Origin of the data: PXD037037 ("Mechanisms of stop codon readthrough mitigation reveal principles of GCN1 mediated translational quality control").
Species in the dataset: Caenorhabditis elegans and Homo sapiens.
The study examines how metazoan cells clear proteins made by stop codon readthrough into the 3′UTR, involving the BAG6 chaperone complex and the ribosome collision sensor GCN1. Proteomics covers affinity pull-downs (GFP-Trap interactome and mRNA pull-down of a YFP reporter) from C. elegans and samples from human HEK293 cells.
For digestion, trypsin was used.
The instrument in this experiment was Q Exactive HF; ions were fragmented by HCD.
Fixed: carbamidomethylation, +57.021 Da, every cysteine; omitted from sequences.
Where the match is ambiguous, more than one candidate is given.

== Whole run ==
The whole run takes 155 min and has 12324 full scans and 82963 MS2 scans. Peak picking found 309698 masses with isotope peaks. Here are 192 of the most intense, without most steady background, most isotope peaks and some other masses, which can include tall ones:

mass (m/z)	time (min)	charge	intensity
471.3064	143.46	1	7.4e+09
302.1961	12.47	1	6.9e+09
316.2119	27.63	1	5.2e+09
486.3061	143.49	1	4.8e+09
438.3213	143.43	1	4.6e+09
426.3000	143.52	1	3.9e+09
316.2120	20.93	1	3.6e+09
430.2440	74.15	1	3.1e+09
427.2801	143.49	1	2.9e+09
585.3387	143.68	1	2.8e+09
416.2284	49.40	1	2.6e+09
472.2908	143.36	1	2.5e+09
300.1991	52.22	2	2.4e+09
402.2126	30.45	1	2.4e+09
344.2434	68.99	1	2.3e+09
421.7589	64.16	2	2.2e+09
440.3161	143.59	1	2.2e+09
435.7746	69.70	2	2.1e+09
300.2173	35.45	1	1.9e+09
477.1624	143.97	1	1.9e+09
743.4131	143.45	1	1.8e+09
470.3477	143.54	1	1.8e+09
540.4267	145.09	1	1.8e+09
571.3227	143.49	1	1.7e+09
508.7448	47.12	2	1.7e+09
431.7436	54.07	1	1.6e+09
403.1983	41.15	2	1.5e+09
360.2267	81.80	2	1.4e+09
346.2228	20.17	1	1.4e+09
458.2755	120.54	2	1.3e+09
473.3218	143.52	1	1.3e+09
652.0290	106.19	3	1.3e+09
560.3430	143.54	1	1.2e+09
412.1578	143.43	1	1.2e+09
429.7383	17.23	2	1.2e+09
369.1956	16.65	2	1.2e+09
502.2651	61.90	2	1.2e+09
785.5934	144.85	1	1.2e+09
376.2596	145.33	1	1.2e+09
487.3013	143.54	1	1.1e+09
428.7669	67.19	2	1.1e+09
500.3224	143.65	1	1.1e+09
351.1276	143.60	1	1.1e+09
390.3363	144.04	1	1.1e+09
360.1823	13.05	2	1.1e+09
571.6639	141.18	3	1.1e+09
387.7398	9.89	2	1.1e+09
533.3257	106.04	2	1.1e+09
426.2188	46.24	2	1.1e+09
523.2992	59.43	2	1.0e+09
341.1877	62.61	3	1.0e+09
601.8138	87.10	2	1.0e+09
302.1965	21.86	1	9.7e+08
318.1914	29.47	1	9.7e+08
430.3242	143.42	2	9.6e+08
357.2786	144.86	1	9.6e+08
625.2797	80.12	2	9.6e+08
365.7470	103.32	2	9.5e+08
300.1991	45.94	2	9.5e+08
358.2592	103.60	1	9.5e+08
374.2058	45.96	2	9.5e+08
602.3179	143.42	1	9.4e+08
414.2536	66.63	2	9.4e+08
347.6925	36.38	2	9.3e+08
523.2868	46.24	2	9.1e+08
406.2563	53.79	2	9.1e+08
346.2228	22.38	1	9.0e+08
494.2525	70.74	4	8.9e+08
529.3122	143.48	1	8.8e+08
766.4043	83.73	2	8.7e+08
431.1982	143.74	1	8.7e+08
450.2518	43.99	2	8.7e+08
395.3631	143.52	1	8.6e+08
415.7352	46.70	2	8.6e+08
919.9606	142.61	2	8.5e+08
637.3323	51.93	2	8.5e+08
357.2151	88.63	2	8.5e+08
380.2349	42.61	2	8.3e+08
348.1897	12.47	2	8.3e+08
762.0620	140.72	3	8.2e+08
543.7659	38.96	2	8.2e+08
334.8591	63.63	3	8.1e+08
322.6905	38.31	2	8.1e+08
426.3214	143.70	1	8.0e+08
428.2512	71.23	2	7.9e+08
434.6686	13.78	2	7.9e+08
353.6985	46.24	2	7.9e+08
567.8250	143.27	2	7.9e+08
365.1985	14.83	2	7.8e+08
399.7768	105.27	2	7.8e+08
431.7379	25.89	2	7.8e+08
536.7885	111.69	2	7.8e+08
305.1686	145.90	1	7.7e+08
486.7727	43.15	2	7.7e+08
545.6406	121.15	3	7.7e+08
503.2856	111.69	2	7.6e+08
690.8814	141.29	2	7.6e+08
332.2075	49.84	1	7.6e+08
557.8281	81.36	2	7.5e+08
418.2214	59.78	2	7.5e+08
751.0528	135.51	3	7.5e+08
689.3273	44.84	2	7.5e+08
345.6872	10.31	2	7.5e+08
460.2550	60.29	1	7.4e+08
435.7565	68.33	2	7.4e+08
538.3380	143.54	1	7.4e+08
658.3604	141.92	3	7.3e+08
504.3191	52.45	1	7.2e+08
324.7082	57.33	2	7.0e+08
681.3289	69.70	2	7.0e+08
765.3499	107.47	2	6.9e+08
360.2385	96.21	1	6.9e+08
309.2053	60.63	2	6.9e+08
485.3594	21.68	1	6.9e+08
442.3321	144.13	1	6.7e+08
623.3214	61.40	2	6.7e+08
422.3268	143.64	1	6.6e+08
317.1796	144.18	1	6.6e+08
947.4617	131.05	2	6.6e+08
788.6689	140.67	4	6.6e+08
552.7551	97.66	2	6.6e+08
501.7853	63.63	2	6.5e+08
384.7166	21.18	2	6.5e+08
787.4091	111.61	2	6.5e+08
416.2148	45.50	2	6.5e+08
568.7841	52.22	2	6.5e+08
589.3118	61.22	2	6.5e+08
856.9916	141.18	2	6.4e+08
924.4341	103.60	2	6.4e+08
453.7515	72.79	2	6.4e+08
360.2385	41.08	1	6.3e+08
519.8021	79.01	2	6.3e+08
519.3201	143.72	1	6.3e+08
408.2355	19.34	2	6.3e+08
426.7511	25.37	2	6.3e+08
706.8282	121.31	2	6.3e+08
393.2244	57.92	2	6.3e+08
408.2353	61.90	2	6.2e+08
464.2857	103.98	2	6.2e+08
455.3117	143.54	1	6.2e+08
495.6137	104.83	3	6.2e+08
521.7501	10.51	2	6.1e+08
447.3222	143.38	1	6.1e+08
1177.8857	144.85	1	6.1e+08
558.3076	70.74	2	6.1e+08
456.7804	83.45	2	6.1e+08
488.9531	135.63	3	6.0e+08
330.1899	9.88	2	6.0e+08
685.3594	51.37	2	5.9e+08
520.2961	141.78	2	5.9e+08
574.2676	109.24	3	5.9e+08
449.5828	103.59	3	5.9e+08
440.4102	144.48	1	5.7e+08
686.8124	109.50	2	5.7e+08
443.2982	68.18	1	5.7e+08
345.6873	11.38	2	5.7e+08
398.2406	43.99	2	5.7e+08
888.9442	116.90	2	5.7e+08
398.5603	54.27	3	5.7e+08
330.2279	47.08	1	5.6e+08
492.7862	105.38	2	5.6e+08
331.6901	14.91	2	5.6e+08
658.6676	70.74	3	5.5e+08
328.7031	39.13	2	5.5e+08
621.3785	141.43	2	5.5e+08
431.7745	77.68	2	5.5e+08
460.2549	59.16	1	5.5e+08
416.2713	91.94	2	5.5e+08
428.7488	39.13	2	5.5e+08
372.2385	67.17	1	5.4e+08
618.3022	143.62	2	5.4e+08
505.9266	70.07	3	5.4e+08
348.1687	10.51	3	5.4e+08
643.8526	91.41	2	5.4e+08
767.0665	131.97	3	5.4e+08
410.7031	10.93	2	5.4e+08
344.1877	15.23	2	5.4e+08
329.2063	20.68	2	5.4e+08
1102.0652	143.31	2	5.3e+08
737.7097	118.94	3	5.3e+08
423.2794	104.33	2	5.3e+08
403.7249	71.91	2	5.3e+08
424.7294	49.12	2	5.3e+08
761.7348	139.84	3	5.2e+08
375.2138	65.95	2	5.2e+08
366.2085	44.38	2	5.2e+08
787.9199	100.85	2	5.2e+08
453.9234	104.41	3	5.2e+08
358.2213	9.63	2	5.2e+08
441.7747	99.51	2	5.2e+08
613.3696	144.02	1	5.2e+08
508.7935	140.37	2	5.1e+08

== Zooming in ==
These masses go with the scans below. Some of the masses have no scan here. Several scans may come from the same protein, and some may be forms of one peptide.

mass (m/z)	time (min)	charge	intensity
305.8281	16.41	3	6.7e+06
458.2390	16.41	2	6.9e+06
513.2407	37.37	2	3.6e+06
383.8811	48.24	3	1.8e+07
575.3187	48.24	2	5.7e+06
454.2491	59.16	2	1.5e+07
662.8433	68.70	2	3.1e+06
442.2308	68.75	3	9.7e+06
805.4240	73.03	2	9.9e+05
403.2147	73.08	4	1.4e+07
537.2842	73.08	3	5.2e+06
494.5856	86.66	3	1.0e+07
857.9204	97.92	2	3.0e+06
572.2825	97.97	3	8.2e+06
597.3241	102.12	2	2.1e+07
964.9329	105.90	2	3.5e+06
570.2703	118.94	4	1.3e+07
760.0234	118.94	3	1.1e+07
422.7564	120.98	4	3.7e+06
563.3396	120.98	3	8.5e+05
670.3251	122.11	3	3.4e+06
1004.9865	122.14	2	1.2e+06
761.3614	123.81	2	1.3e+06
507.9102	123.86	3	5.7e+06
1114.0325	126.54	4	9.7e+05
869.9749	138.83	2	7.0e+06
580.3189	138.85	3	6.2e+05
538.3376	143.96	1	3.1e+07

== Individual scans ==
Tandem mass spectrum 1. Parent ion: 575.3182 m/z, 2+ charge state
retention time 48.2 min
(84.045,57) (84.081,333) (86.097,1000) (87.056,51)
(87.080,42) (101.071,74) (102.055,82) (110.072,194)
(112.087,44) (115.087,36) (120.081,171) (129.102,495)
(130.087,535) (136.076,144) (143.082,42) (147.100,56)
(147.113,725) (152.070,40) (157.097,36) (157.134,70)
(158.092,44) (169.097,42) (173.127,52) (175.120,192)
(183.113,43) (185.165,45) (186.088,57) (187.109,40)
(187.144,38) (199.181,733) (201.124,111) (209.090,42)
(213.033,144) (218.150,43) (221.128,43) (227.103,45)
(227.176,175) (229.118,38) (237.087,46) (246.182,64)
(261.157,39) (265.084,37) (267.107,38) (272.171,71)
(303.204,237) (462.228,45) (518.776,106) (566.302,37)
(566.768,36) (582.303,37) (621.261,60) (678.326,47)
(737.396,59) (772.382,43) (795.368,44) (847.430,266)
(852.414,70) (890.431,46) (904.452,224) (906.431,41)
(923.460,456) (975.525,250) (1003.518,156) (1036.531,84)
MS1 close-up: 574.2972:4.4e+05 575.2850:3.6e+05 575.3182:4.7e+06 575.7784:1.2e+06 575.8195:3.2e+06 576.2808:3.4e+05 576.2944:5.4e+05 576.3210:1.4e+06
First choice: LIADRYDGVK, high
Source protein: Spectrin alpha chain (spc-1, G4S034)
Peaks accounted for:
y1 147.113
y2 246.182
y3 303.204
y6 737.396
y7 852.414
y8 923.460
y8++ 462.228
y9++ 518.776
b2 227.176
b7 847.430
b8 904.452
b9 1003.518
y1-H2O 129.102
y1-NH3 130.087
y8-NH3 906.431
a2 199.181
a9 975.525
internal GV 157.097
imm. K-NH3 84.081
imm. L/I 86.097
imm. R-NH3 112.087
imm. Y 136.076

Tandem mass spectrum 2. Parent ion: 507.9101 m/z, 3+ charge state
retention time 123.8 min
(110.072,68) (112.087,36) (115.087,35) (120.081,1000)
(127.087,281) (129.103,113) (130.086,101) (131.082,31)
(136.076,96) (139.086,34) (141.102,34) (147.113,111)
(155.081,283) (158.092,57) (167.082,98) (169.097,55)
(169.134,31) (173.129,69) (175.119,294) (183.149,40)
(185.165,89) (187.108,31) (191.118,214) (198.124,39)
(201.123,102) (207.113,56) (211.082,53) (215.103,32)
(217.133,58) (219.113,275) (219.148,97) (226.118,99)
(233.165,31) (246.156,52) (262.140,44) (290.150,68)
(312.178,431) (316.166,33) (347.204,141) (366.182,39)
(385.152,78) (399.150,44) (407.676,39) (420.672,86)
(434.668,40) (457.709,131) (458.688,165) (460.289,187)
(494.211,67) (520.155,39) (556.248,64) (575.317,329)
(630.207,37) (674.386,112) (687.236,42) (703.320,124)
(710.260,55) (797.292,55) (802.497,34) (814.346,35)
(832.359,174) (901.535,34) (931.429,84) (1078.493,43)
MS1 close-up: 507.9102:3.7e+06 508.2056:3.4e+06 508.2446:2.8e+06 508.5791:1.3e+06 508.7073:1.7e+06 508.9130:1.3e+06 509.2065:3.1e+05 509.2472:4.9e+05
First choice: GPAFAFVEFEDHR, high
Source protein: Probable splicing factor, arginine/serine-rich 3 (rsp-3, Q9NEW6)
Peaks accounted for:
y1 175.119
y2 312.178
y4 556.248
y5 703.320
y6 832.359
y7 931.429
y8 1078.493
b2 155.081
b3 226.118
y1-NH3 158.092
y6-H2O 814.346
y6-H2O++ 407.676
y7-NH3++ 457.709
a2 127.087
a3 198.124
internal PA-CO 141.102
internal PA 169.097
internal AF-CO 191.118
internal AF 219.113
internal AFA 290.150
internal PAF 316.166
internal FAF 366.182
imm. H 110.072
imm. R-NH3 112.087
imm. F 120.081

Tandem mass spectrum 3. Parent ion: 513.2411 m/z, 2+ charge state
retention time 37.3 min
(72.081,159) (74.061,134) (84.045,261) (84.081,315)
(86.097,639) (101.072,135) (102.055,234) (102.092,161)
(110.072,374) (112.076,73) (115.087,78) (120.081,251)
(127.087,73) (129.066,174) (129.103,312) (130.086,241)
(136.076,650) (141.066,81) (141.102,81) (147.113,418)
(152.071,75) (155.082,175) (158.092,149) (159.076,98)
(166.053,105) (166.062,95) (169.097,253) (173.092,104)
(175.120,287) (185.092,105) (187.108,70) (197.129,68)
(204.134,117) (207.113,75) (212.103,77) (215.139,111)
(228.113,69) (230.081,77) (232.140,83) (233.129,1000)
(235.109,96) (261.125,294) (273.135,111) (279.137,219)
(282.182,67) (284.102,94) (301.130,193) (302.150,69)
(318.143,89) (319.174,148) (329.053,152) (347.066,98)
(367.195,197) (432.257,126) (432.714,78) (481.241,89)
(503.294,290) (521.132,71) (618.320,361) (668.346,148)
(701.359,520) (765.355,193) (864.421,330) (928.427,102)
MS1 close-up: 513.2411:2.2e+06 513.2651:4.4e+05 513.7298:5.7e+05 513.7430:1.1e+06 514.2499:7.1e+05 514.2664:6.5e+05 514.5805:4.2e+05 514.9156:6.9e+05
First choice: PYM[Oxidation]DAISGR, high
Source protein: Spectrin alpha chain (spc-1, G4S034)
Peaks accounted for:
y1 175.120
y2 232.140
y3 319.174
y4 432.257
y5 503.294
y6 618.320
y7 765.355
y8 928.427
b2 261.125
y1-NH3 158.092
y3-NH3 302.150
y7-CH4SO 701.359
y8-CH4SO 864.421
a2 233.129
p-CH4SO++ 481.241
imm. L/I 86.097
imm. Y 136.076

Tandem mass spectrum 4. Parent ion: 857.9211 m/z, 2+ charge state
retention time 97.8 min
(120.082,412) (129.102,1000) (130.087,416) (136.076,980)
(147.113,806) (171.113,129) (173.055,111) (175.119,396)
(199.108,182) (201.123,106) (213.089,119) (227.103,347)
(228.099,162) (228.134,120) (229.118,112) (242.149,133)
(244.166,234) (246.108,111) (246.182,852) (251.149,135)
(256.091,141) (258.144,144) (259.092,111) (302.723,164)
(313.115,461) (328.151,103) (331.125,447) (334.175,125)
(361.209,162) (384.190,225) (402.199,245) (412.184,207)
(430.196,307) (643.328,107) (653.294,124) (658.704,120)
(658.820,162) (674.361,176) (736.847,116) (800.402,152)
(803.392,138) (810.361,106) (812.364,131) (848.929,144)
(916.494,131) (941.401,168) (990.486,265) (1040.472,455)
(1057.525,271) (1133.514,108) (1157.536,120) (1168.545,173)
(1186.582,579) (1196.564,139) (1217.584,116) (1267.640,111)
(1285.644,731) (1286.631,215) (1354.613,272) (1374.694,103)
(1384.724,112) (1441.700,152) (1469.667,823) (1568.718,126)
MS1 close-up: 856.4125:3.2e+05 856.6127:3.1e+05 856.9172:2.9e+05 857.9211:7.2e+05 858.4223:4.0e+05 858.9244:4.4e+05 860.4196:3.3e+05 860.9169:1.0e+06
First choice: DGTGVVEFTRYEDVK, high
Source protein: Probable splicing factor, arginine/serine-rich 3 (rsp-3, Q9NEW6)
Peaks accounted for:
y1 147.113
y2 246.182
y3 361.209
y8 1057.525
y9 1186.582
y10 1285.644
y10++ 643.328
y11 1384.724
y14++ 800.402
b2 173.055
b4 331.125
b5 430.196
b12 1354.613
b13 1469.667
b14 1568.718
y1-H2O 129.102
y1-NH3 130.087
y9-H2O 1168.545
y10-H2O 1267.640
b3-H2O 256.091
b4-H2O 313.115
b5-H2O 412.184
a3 246.108
a5 402.199
p-H2O++ 848.929
internal VE-CO 201.123
internal VE 229.118
internal TGV 258.144
imm. F 120.082
imm. Y 136.076

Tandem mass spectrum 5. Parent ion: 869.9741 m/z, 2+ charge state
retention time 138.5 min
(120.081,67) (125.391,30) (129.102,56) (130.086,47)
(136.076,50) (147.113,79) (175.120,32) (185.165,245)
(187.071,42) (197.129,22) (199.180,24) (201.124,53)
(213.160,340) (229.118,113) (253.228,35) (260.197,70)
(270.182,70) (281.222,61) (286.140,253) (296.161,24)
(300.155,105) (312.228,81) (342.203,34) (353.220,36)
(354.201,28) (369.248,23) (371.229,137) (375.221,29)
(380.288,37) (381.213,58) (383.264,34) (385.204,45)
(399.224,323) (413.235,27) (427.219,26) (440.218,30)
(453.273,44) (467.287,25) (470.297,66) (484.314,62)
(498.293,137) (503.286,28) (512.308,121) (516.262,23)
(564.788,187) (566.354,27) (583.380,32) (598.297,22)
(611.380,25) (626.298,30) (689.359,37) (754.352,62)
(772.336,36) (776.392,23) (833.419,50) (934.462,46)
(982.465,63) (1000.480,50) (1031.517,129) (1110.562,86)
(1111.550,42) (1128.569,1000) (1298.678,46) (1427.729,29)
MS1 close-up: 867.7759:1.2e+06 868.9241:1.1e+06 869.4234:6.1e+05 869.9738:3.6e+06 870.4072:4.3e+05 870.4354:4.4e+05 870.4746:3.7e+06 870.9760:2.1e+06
First choice: VIVEGLPPTGSWQDLK, high
Source protein: Probable splicing factor, arginine/serine-rich 3 (rsp-3, Q9NEW6)
Peaks accounted for:
y1 147.113
y2 260.197
y3 375.221
y4 503.286
y5 689.359
y6 776.392
y7 833.419
y8 934.462
y9 1031.517
y9++ 516.262
y10 1128.569
y10++ 564.788
y12 1298.678
y13 1427.729
b2 213.160
b3 312.228
b5 498.293
b6 611.380
y1-H2O 129.102
y1-NH3 130.086
y10-H2O 1110.562
y10-NH3 1111.550
a2 185.165
a5 470.297
a6 583.380
internal EG 187.071
internal VE-CO 201.124
internal VE 229.118
internal VEG 286.140
internal PPT 296.161
internal EGL 300.155
internal IVE 342.203
internal IVEG 399.224
internal PPTGS 440.218
internal PPTGSW 626.298

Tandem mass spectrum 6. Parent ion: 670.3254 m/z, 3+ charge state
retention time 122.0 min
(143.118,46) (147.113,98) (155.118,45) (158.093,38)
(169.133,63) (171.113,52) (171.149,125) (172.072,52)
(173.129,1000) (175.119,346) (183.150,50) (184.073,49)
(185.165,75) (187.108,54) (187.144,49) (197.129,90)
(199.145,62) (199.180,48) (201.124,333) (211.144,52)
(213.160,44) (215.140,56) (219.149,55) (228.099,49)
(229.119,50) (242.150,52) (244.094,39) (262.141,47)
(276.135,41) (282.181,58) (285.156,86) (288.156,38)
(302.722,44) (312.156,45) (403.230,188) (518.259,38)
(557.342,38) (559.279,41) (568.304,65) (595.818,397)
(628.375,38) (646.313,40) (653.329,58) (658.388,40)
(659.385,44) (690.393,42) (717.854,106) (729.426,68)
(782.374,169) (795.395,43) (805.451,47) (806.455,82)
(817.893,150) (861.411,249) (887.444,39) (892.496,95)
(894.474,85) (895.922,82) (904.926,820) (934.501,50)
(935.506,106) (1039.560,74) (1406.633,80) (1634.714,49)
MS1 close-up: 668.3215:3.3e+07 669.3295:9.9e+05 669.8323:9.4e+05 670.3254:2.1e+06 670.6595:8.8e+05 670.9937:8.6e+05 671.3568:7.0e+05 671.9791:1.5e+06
First choice: SLSSAEEDFRQLQDLDR, high
Source protein: Spectrin alpha chain (spc-1, G4S034)
Peaks accounted for:
y1 175.119
y3 403.230
y4 518.259
y5 646.313
y9++ 595.818
y10++ 653.329
y11++ 717.854
y12++ 782.374
y13++ 817.893
y14++ 861.411
y15++ 904.926
b2 201.124
b3 288.156
y1-NH3 158.093
y15-H2O++ 895.922
a2 173.129
internal DL 229.119
internal QL 242.150
internal QD 244.094

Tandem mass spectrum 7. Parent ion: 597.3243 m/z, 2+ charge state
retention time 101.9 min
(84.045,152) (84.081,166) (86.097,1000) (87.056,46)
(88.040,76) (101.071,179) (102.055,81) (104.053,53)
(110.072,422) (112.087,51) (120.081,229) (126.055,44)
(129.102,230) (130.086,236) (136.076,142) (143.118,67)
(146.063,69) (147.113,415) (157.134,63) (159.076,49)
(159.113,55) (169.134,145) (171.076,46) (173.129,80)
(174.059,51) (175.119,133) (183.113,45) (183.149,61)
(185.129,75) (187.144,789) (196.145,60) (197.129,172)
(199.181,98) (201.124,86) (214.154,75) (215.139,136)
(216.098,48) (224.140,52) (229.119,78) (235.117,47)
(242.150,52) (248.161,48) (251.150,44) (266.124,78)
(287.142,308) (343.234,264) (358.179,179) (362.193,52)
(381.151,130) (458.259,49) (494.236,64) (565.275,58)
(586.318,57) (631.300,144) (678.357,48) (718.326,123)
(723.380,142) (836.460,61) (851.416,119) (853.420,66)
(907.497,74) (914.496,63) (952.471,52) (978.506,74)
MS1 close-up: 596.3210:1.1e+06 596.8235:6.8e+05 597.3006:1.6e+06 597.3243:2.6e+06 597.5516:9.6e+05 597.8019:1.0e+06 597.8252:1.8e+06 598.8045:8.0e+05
First choice: [Acetyl]-MLALHQDPVK, high
Source protein: histone acetyltransferase (cbp-3, Q7JMS5)
Peaks accounted for:
y1 147.113
y3 343.234
y4 458.259
y5 586.318
y6 723.380
y6++ 362.193
y7 836.460
y8 907.497
b1 174.059
b2 287.142
b3 358.179
b7 851.416
y1-H2O 129.102
y1-NH3 130.086
a1 146.063
internal LA-CO 157.134
internal PV-CO 169.134
internal LA 185.129
internal PV 197.129
internal LH 251.150
internal HQ 266.124
internal HQD 381.151
internal LHQD 494.236
imm. Q-NH3 84.045
imm. K-NH3 84.081
imm. L/I 86.097
imm. D 88.040
imm. Q 101.071
imm. M 104.053
imm. H 110.072

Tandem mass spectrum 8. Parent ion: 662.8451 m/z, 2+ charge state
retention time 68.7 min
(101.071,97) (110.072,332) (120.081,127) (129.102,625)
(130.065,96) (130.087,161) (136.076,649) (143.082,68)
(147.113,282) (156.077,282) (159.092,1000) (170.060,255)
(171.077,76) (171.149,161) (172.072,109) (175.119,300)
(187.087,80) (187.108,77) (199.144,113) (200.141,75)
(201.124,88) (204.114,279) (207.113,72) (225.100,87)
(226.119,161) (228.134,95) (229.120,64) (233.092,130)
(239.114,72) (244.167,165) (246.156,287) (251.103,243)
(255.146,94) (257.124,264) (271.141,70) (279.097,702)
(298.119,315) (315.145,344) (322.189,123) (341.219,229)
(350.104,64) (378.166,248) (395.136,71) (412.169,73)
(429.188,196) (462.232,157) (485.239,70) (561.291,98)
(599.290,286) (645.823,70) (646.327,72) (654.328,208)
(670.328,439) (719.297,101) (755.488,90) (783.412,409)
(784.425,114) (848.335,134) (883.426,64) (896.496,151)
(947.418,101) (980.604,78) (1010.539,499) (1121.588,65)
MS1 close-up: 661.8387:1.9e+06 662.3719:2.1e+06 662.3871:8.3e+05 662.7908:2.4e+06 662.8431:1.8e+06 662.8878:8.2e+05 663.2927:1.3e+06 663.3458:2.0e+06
First choice: WQNLLAHSEAR, high
Source protein: Spectrin alpha chain (spc-1, G4S034)
Peaks accounted for:
y1 175.119
y2 246.156
y4 462.232
y5 599.290
y6 670.328
y7 783.412
y8 896.496
y9 1010.539
b2 315.145
b3 429.188
y10-NH3++ 561.291
b2-NH3 298.119
p-NH3++ 654.328
internal NL-CO 200.141
internal HS 225.100
internal NL 228.134
internal LAH 322.189
internal NLL 341.219
imm. Q 101.071
imm. H 110.072
imm. W 159.092

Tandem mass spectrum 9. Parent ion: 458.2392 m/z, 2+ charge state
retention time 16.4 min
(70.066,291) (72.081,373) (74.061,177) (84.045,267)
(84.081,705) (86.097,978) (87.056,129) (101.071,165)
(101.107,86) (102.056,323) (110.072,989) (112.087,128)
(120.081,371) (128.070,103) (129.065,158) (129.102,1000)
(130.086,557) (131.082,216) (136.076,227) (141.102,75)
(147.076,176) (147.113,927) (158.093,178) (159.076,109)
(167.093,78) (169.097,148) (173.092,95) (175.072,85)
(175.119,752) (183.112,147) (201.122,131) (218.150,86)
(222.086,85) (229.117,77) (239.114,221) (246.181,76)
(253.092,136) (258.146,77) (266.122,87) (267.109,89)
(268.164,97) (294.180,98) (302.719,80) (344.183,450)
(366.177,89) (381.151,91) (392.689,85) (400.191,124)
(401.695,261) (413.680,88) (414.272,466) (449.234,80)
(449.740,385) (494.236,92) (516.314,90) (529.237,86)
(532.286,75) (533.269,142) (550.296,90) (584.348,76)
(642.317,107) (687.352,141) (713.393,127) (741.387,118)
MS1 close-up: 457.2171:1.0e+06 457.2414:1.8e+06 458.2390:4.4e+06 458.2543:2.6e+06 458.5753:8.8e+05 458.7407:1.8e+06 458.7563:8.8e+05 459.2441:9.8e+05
First choice: LDHQQFK, high
Source protein: Spectrin alpha chain (spc-1, G4S034)
Peaks accounted for:
y1 147.113
y2 294.180
y4 550.296
y5 687.352
y5++ 344.183
y6++ 401.695
b2 229.117
b3 366.177
b4 494.236
y1-H2O 129.102
y1-NH3 130.086
y4-H2O 532.286
y4-NH3 533.269
y6-H2O++ 392.689
a2 201.122
p-H2O++ 449.234
internal DHQ 381.151
imm. Q-NH3 84.045
imm. K-NH3 84.081
imm. L/I 86.097
imm. Q 101.071
imm. K 101.107
imm. H 110.072
imm. F 120.081

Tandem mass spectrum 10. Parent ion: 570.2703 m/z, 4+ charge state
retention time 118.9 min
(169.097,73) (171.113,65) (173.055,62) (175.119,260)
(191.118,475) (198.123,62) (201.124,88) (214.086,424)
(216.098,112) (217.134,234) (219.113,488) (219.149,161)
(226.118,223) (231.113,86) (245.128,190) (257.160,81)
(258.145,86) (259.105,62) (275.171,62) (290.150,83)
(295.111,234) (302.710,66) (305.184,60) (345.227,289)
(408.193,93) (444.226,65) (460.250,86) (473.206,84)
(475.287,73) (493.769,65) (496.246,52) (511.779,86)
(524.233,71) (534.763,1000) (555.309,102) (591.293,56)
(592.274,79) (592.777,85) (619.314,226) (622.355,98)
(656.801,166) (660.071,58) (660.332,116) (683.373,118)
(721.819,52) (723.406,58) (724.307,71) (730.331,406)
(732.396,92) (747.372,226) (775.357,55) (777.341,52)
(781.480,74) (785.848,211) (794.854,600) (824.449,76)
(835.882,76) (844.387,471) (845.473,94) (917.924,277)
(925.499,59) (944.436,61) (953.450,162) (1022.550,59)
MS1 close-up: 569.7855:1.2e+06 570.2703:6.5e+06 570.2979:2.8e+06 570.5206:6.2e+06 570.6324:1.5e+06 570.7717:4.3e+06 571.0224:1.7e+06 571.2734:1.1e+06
First choice: GPAFAFVEFEDHRDAEDAVR, high
Source protein: Probable splicing factor, arginine/serine-rich 3 (rsp-3, Q9NEW6)
Peaks accounted for:
y1 175.119
y3 345.227
y4 460.250
y6 660.332
y7 775.357
y9++ 534.763
y10++ 592.274
y11++ 656.801
y12++ 730.331
y13++ 794.854
y14++ 844.387
y15++ 917.924
y16++ 953.450
b3 226.118
b5 444.226
b6 591.293
y2-NH3 257.160
y12-NH3++ 721.819
y13-H2O++ 785.848
y14-NH3++ 835.882
y16-H2O++ 944.436
a3 198.123
internal PA 169.097
internal AV 171.113
internal AF-CO 191.118
internal AF 219.113
internal AFA 290.150
y10++ iso1 592.777

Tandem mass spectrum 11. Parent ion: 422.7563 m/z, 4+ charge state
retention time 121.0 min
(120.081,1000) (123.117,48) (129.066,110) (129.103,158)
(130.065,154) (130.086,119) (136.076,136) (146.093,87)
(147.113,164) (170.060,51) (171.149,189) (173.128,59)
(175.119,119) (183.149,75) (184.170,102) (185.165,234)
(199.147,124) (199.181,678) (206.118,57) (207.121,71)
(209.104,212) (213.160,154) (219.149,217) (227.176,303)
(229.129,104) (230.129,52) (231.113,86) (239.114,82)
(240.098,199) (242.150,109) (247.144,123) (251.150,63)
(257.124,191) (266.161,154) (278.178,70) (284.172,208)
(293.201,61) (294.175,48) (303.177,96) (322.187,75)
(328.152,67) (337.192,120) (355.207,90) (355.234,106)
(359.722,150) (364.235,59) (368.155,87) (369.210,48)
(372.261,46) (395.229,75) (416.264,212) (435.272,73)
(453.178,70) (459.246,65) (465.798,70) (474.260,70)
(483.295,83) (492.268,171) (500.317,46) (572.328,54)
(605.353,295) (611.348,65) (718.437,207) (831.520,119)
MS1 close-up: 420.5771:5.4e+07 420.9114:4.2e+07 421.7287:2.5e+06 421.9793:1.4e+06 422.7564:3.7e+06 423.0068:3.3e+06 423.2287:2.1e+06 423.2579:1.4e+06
First choice: LIQQQFVLLLHAHK, high
Source protein: histone acetyltransferase (cbp-3, Q7JMS5)
Peaks accounted for:
y1 147.113
y2 284.172
y3 355.207
y4 492.268
y5 605.353
y5++ 303.177
y6 718.437
y6++ 359.722
y7 831.520
y7++ 416.264
y8++ 465.798
b2 227.176
b3 355.234
b4 483.295
b5 611.348
y1-H2O 129.103
y1-NH3 130.086
y2-H2O 266.161
y4-H2O 474.260
a2 199.181
internal VL-CO 185.165
internal HA 209.104
internal VL 213.160
internal FV-CO 219.149
internal QQ-CO 229.129
internal IQ 242.150
internal FV 247.144
internal LH 251.150
internal QQ 257.124
internal LHA 322.187
internal LLH 364.235
internal LLHA 435.272
internal LHAH 459.246
imm. F 120.081

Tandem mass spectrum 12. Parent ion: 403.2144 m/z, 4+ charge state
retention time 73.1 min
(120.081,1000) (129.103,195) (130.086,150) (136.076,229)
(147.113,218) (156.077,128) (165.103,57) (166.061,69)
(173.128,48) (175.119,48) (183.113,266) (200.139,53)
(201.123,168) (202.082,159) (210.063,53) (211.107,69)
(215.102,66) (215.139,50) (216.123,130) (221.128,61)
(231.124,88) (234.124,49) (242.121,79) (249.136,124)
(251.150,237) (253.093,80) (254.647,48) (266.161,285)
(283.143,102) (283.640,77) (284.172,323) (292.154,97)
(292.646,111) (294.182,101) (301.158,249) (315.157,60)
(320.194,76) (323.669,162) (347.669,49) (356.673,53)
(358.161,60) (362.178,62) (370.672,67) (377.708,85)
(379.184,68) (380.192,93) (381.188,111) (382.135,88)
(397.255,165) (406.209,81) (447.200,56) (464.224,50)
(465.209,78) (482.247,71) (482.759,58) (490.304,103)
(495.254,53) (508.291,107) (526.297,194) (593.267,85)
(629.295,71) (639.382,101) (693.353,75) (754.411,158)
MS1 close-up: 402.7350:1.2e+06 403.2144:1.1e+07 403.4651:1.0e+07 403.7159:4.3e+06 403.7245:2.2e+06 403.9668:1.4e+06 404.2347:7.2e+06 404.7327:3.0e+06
First choice: KHDTFQVDLELHK, high
Source protein: Spectrin alpha chain (spc-1, G4S034)
Peaks accounted for:
y1 147.113
y2 284.172
y3 397.255
y4 526.297
y5 639.382
y5++ 320.194
y6 754.411
y6++ 377.708
b2 266.161
b3 381.188
b5++ 315.157
b6++ 379.184
y1-H2O 129.103
y1-NH3 130.086
y4-H2O 508.291
y4-H2O++ 254.647
y8-NH3++ 482.759
b2-NH3 249.136
b4-H2O 464.224
b4-NH3 465.209
b6-NH3++ 370.672
internal VD 215.102
internal LH 251.150
internal HD 253.093
internal DLE 358.161
internal ELH 380.192
imm. F 120.081

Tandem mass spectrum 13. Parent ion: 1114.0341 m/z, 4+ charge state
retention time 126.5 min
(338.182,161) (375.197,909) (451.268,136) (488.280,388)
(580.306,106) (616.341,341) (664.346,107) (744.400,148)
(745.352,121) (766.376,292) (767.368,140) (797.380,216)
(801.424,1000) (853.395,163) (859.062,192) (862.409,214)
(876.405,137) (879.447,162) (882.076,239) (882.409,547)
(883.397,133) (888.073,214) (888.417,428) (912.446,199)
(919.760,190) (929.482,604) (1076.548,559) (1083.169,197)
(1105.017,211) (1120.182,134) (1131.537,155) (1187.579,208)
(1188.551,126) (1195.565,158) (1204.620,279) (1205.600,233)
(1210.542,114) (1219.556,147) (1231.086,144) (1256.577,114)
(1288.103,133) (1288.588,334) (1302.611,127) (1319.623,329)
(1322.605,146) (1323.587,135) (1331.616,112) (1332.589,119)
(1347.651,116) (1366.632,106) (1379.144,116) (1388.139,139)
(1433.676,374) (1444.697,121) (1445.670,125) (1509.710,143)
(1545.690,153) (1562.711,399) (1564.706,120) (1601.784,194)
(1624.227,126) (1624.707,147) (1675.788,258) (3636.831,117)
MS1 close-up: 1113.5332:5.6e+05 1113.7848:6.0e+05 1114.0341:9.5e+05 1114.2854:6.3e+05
First choice: HSLLEADIVAHQDRVGEM[Oxidation]N[Deamidated]EQADSLLENDQFQGQQIAER at M+2, very low; HSLLEADIVAHQDRVGEM[Oxidation]NEQADSLLENDQFQGQQIAER at M+3, very low; HSLLEADIVAHQ[Deamidated]DRVGEM[Oxidation]NEQADSLLENDQFQGQQIAER at M+2, very low
Source protein: Spectrin alpha chain (spc-1, G4S034)
Fragments explained for the leading candidate:
y3 375.197
y4 488.280
y5 616.341
y6 744.400
y7 801.424
y8 929.482
y9 1076.548
y10 1204.620
y11 1319.623
y12 1433.676
y13 1562.711
y14 1675.788
b3 338.182
b4 451.268
b5 580.306
b7 766.376
b8 879.447
b20++ 1131.537
b21++ 1195.565
b21+++ 797.380
b22++ 1231.086
b23++ 1288.588
b24+++ 888.417
b27++ 1509.710
b29++ 1624.227
b29+++ 1083.169
y8-NH3 912.446
y10-NH3 1187.579
y11-NH3 1302.611
y13-NH3 1545.690
y28-NH3++ 1624.707
b24-NH3++ 1323.587

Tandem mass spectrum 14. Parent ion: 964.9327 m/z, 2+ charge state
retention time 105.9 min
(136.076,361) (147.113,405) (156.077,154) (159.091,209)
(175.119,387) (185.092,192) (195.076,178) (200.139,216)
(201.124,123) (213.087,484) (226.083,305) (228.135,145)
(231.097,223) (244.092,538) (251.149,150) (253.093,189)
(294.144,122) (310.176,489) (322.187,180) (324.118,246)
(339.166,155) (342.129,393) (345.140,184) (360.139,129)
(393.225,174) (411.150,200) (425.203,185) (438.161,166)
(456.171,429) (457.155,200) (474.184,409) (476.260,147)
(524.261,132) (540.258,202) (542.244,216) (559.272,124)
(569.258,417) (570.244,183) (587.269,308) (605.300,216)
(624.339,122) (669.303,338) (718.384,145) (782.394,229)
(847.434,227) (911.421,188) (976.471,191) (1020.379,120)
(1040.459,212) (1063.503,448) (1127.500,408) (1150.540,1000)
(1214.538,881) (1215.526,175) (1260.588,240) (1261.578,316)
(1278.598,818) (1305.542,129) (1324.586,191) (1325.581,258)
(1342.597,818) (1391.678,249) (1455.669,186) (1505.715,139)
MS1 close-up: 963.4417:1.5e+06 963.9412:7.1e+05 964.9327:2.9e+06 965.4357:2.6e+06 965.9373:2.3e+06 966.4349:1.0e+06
First choice: ETENIQSSEEIEM[Oxidation]AFR, high
Source protein: Spectrin alpha chain (spc-1, G4S034)
Peaks accounted for:
y1 175.119
y2 322.187
y3 393.225
y4 540.258
y5 669.303
y6 782.394
y7 911.421
y8 1040.459
y9 1127.500
y10 1214.538
y11 1342.597
y12 1455.669
b2 231.097
b3 360.139
b4 474.184
b5 587.269
y4-CH4SO 476.260
y5-CH4SO 605.300
y6-CH4SO 718.384
y7-CH4SO 847.434
y8-CH4SO 976.471
y9-CH4SO 1063.503
y10-CH4SO 1150.540
y11-CH4SO 1278.598
y11-H2O 1324.586
y11-NH3 1325.581
y12-CH4SO 1391.678
y13-CH4SO 1505.715
b2-H2O 213.087
b3-H2O 342.129
b4-H2O 456.171
b4-NH3 457.155
b5-H2O 569.258
b5-NH3 570.244
a5 559.272
internal NI-CO 200.139
internal EN-H2O 226.083
internal NI 228.135
internal EN 244.092
internal TEN 345.140

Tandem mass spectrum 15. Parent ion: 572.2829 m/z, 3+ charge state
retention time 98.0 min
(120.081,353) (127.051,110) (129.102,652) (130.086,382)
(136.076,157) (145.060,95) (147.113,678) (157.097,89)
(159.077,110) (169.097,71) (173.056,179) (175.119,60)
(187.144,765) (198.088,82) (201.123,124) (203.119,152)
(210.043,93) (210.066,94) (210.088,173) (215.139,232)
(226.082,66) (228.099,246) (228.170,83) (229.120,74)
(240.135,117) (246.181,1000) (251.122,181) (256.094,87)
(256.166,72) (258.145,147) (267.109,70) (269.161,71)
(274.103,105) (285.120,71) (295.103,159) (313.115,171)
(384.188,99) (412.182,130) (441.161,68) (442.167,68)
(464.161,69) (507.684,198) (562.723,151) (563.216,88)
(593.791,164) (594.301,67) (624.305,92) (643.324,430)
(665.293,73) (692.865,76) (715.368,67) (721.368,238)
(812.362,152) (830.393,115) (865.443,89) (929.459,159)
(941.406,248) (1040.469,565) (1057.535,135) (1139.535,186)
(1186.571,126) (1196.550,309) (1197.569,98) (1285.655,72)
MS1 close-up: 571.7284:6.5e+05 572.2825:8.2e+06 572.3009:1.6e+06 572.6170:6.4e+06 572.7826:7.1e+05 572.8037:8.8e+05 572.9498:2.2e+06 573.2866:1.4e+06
Same neutral mass as scan 4, at another charge and at about the same time. Shared peaks include that scan's b2, y1, y2, y8, y9, y10 and y10++.
First choice: DGTGVVEFTRYEDVK, high
Source protein: Probable splicing factor, arginine/serine-rich 3 (rsp-3, Q9NEW6)
Peaks accounted for:
y1 147.113
y2 246.181
y8 1057.535
y9 1186.571
y9++ 593.791
y10 1285.655
y10++ 643.324
y11++ 692.865
y12++ 721.368
b2 173.056
b3 274.103
y1-H2O 129.102
y1-NH3 130.086
y2-H2O 228.170
b3-H2O 256.094
b4-H2O 313.115
b5-H2O 412.182
a2 145.060
internal TGV-H2O 240.135
internal GVV 256.166
internal TGV 258.145
imm. F 120.081
imm. Y 136.076

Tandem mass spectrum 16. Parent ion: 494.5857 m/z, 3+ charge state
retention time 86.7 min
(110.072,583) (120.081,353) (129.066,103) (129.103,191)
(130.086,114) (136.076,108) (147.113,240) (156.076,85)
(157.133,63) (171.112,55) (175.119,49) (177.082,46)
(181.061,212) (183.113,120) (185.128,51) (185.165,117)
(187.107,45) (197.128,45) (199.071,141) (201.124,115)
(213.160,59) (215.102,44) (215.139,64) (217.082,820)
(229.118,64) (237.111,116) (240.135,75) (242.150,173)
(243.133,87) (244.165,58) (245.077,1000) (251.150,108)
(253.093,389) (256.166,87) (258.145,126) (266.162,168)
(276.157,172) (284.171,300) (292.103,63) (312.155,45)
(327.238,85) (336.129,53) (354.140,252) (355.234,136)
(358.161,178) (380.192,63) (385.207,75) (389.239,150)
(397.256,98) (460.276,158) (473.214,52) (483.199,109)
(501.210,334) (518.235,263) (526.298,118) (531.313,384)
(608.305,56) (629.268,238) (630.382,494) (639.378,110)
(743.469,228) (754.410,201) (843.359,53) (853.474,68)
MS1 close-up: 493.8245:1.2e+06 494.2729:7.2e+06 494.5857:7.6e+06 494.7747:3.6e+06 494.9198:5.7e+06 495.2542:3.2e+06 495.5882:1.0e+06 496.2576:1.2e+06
Relative to scan 12, the neutral mass is about 128.09 Da lighter. Recurring here: that scan's y1, y2, y3, y4, y5 and y6. Shifted by that mass: that scan's b3 to 253.093 (b2 here).
First choice: HDTFQVDLELHK, high
Source protein: Spectrin alpha chain (spc-1, G4S034)
Peaks accounted for:
y1 147.113
y2 284.171
y3 397.256
y4 526.298
y5 639.378
y6 754.410
y7 853.474
b2 253.093
b3 354.140
b4 501.210
b5 629.268
b7 843.359
y1-H2O 129.103
y1-NH3 130.086
y2-H2O 266.162
b3-H2O 336.129
b4-H2O 483.199
a4 473.214
internal DLE 358.161
internal ELH 380.192
imm. H 110.072
imm. F 120.081

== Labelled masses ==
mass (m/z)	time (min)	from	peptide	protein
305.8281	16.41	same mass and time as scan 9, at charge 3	LDHQQFK	spc-1
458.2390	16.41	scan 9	LDHQQFK	spc-1
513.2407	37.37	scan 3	PYM[Oxidation]DAISGR	spc-1
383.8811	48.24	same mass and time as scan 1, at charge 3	LIADRYDGVK	spc-1
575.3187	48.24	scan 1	LIADRYDGVK	spc-1
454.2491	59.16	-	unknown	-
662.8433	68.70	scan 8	WQNLLAHSEAR	spc-1
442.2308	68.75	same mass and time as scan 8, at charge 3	WQNLLAHSEAR	spc-1
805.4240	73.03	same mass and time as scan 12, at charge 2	KHDTFQVDLELHK	spc-1
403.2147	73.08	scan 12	KHDTFQVDLELHK	spc-1
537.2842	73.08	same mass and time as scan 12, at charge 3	KHDTFQVDLELHK	spc-1
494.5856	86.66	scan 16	HDTFQVDLELHK	spc-1
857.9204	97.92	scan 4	DGTGVVEFTRYEDVK	rsp-3
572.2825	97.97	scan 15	DGTGVVEFTRYEDVK	rsp-3
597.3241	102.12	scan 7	[Acetyl]-MLALHQDPVK	cbp-3
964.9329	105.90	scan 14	ETENIQSSEEIEM[Oxidation]AFR	spc-1
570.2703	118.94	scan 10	GPAFAFVEFEDHRDAEDAVR	rsp-3
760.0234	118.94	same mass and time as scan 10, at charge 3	GPAFAFVEFEDHRDAEDAVR	rsp-3
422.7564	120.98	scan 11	LIQQQFVLLLHAHK	cbp-3
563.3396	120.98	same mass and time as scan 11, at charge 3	LIQQQFVLLLHAHK	cbp-3
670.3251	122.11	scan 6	SLSSAEEDFRQLQDLDR	spc-1
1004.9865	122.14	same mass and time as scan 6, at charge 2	SLSSAEEDFRQLQDLDR	spc-1
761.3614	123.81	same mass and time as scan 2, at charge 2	GPAFAFVEFEDHR	rsp-3
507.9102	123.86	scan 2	GPAFAFVEFEDHR	rsp-3
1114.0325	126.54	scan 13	HSLLEADIVAHQDRVGEM[Oxidation]N[Deamidated]EQADSLLENDQFQGQQIAER at M+2 (uncertain)	spc-1
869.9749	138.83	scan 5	VIVEGLPPTGSWQDLK	rsp-3
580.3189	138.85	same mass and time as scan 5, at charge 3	VIVEGLPPTGSWQDLK	rsp-3
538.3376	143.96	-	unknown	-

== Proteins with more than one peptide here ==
- Scans 1, 3, 6, 8, 9, 12, 13, 14 and 16: 9 peptides of Spectrin alpha chain (spc-1, G4S034). These scans cover residues 1657-1695, 1698-1707, 1871-1883, 2025-2035, 2099-2115, 2297-2303, 2353-2368 and 2401-2409 of its 2427 residues.
- Scans 2, 4, 5, 10 and 15: 4 peptides of Probable splicing factor, arginine/serine-rich 3 (rsp-3, Q9NEW6). These scans cover residues 45-64, 125-140 and 157-171 of its 258 residues.
- Scans 7 and 11: 2 peptides of histone acetyltransferase (cbp-3, Q7JMS5). These scans cover residues 1-10 and 13-26 of its 199 residues.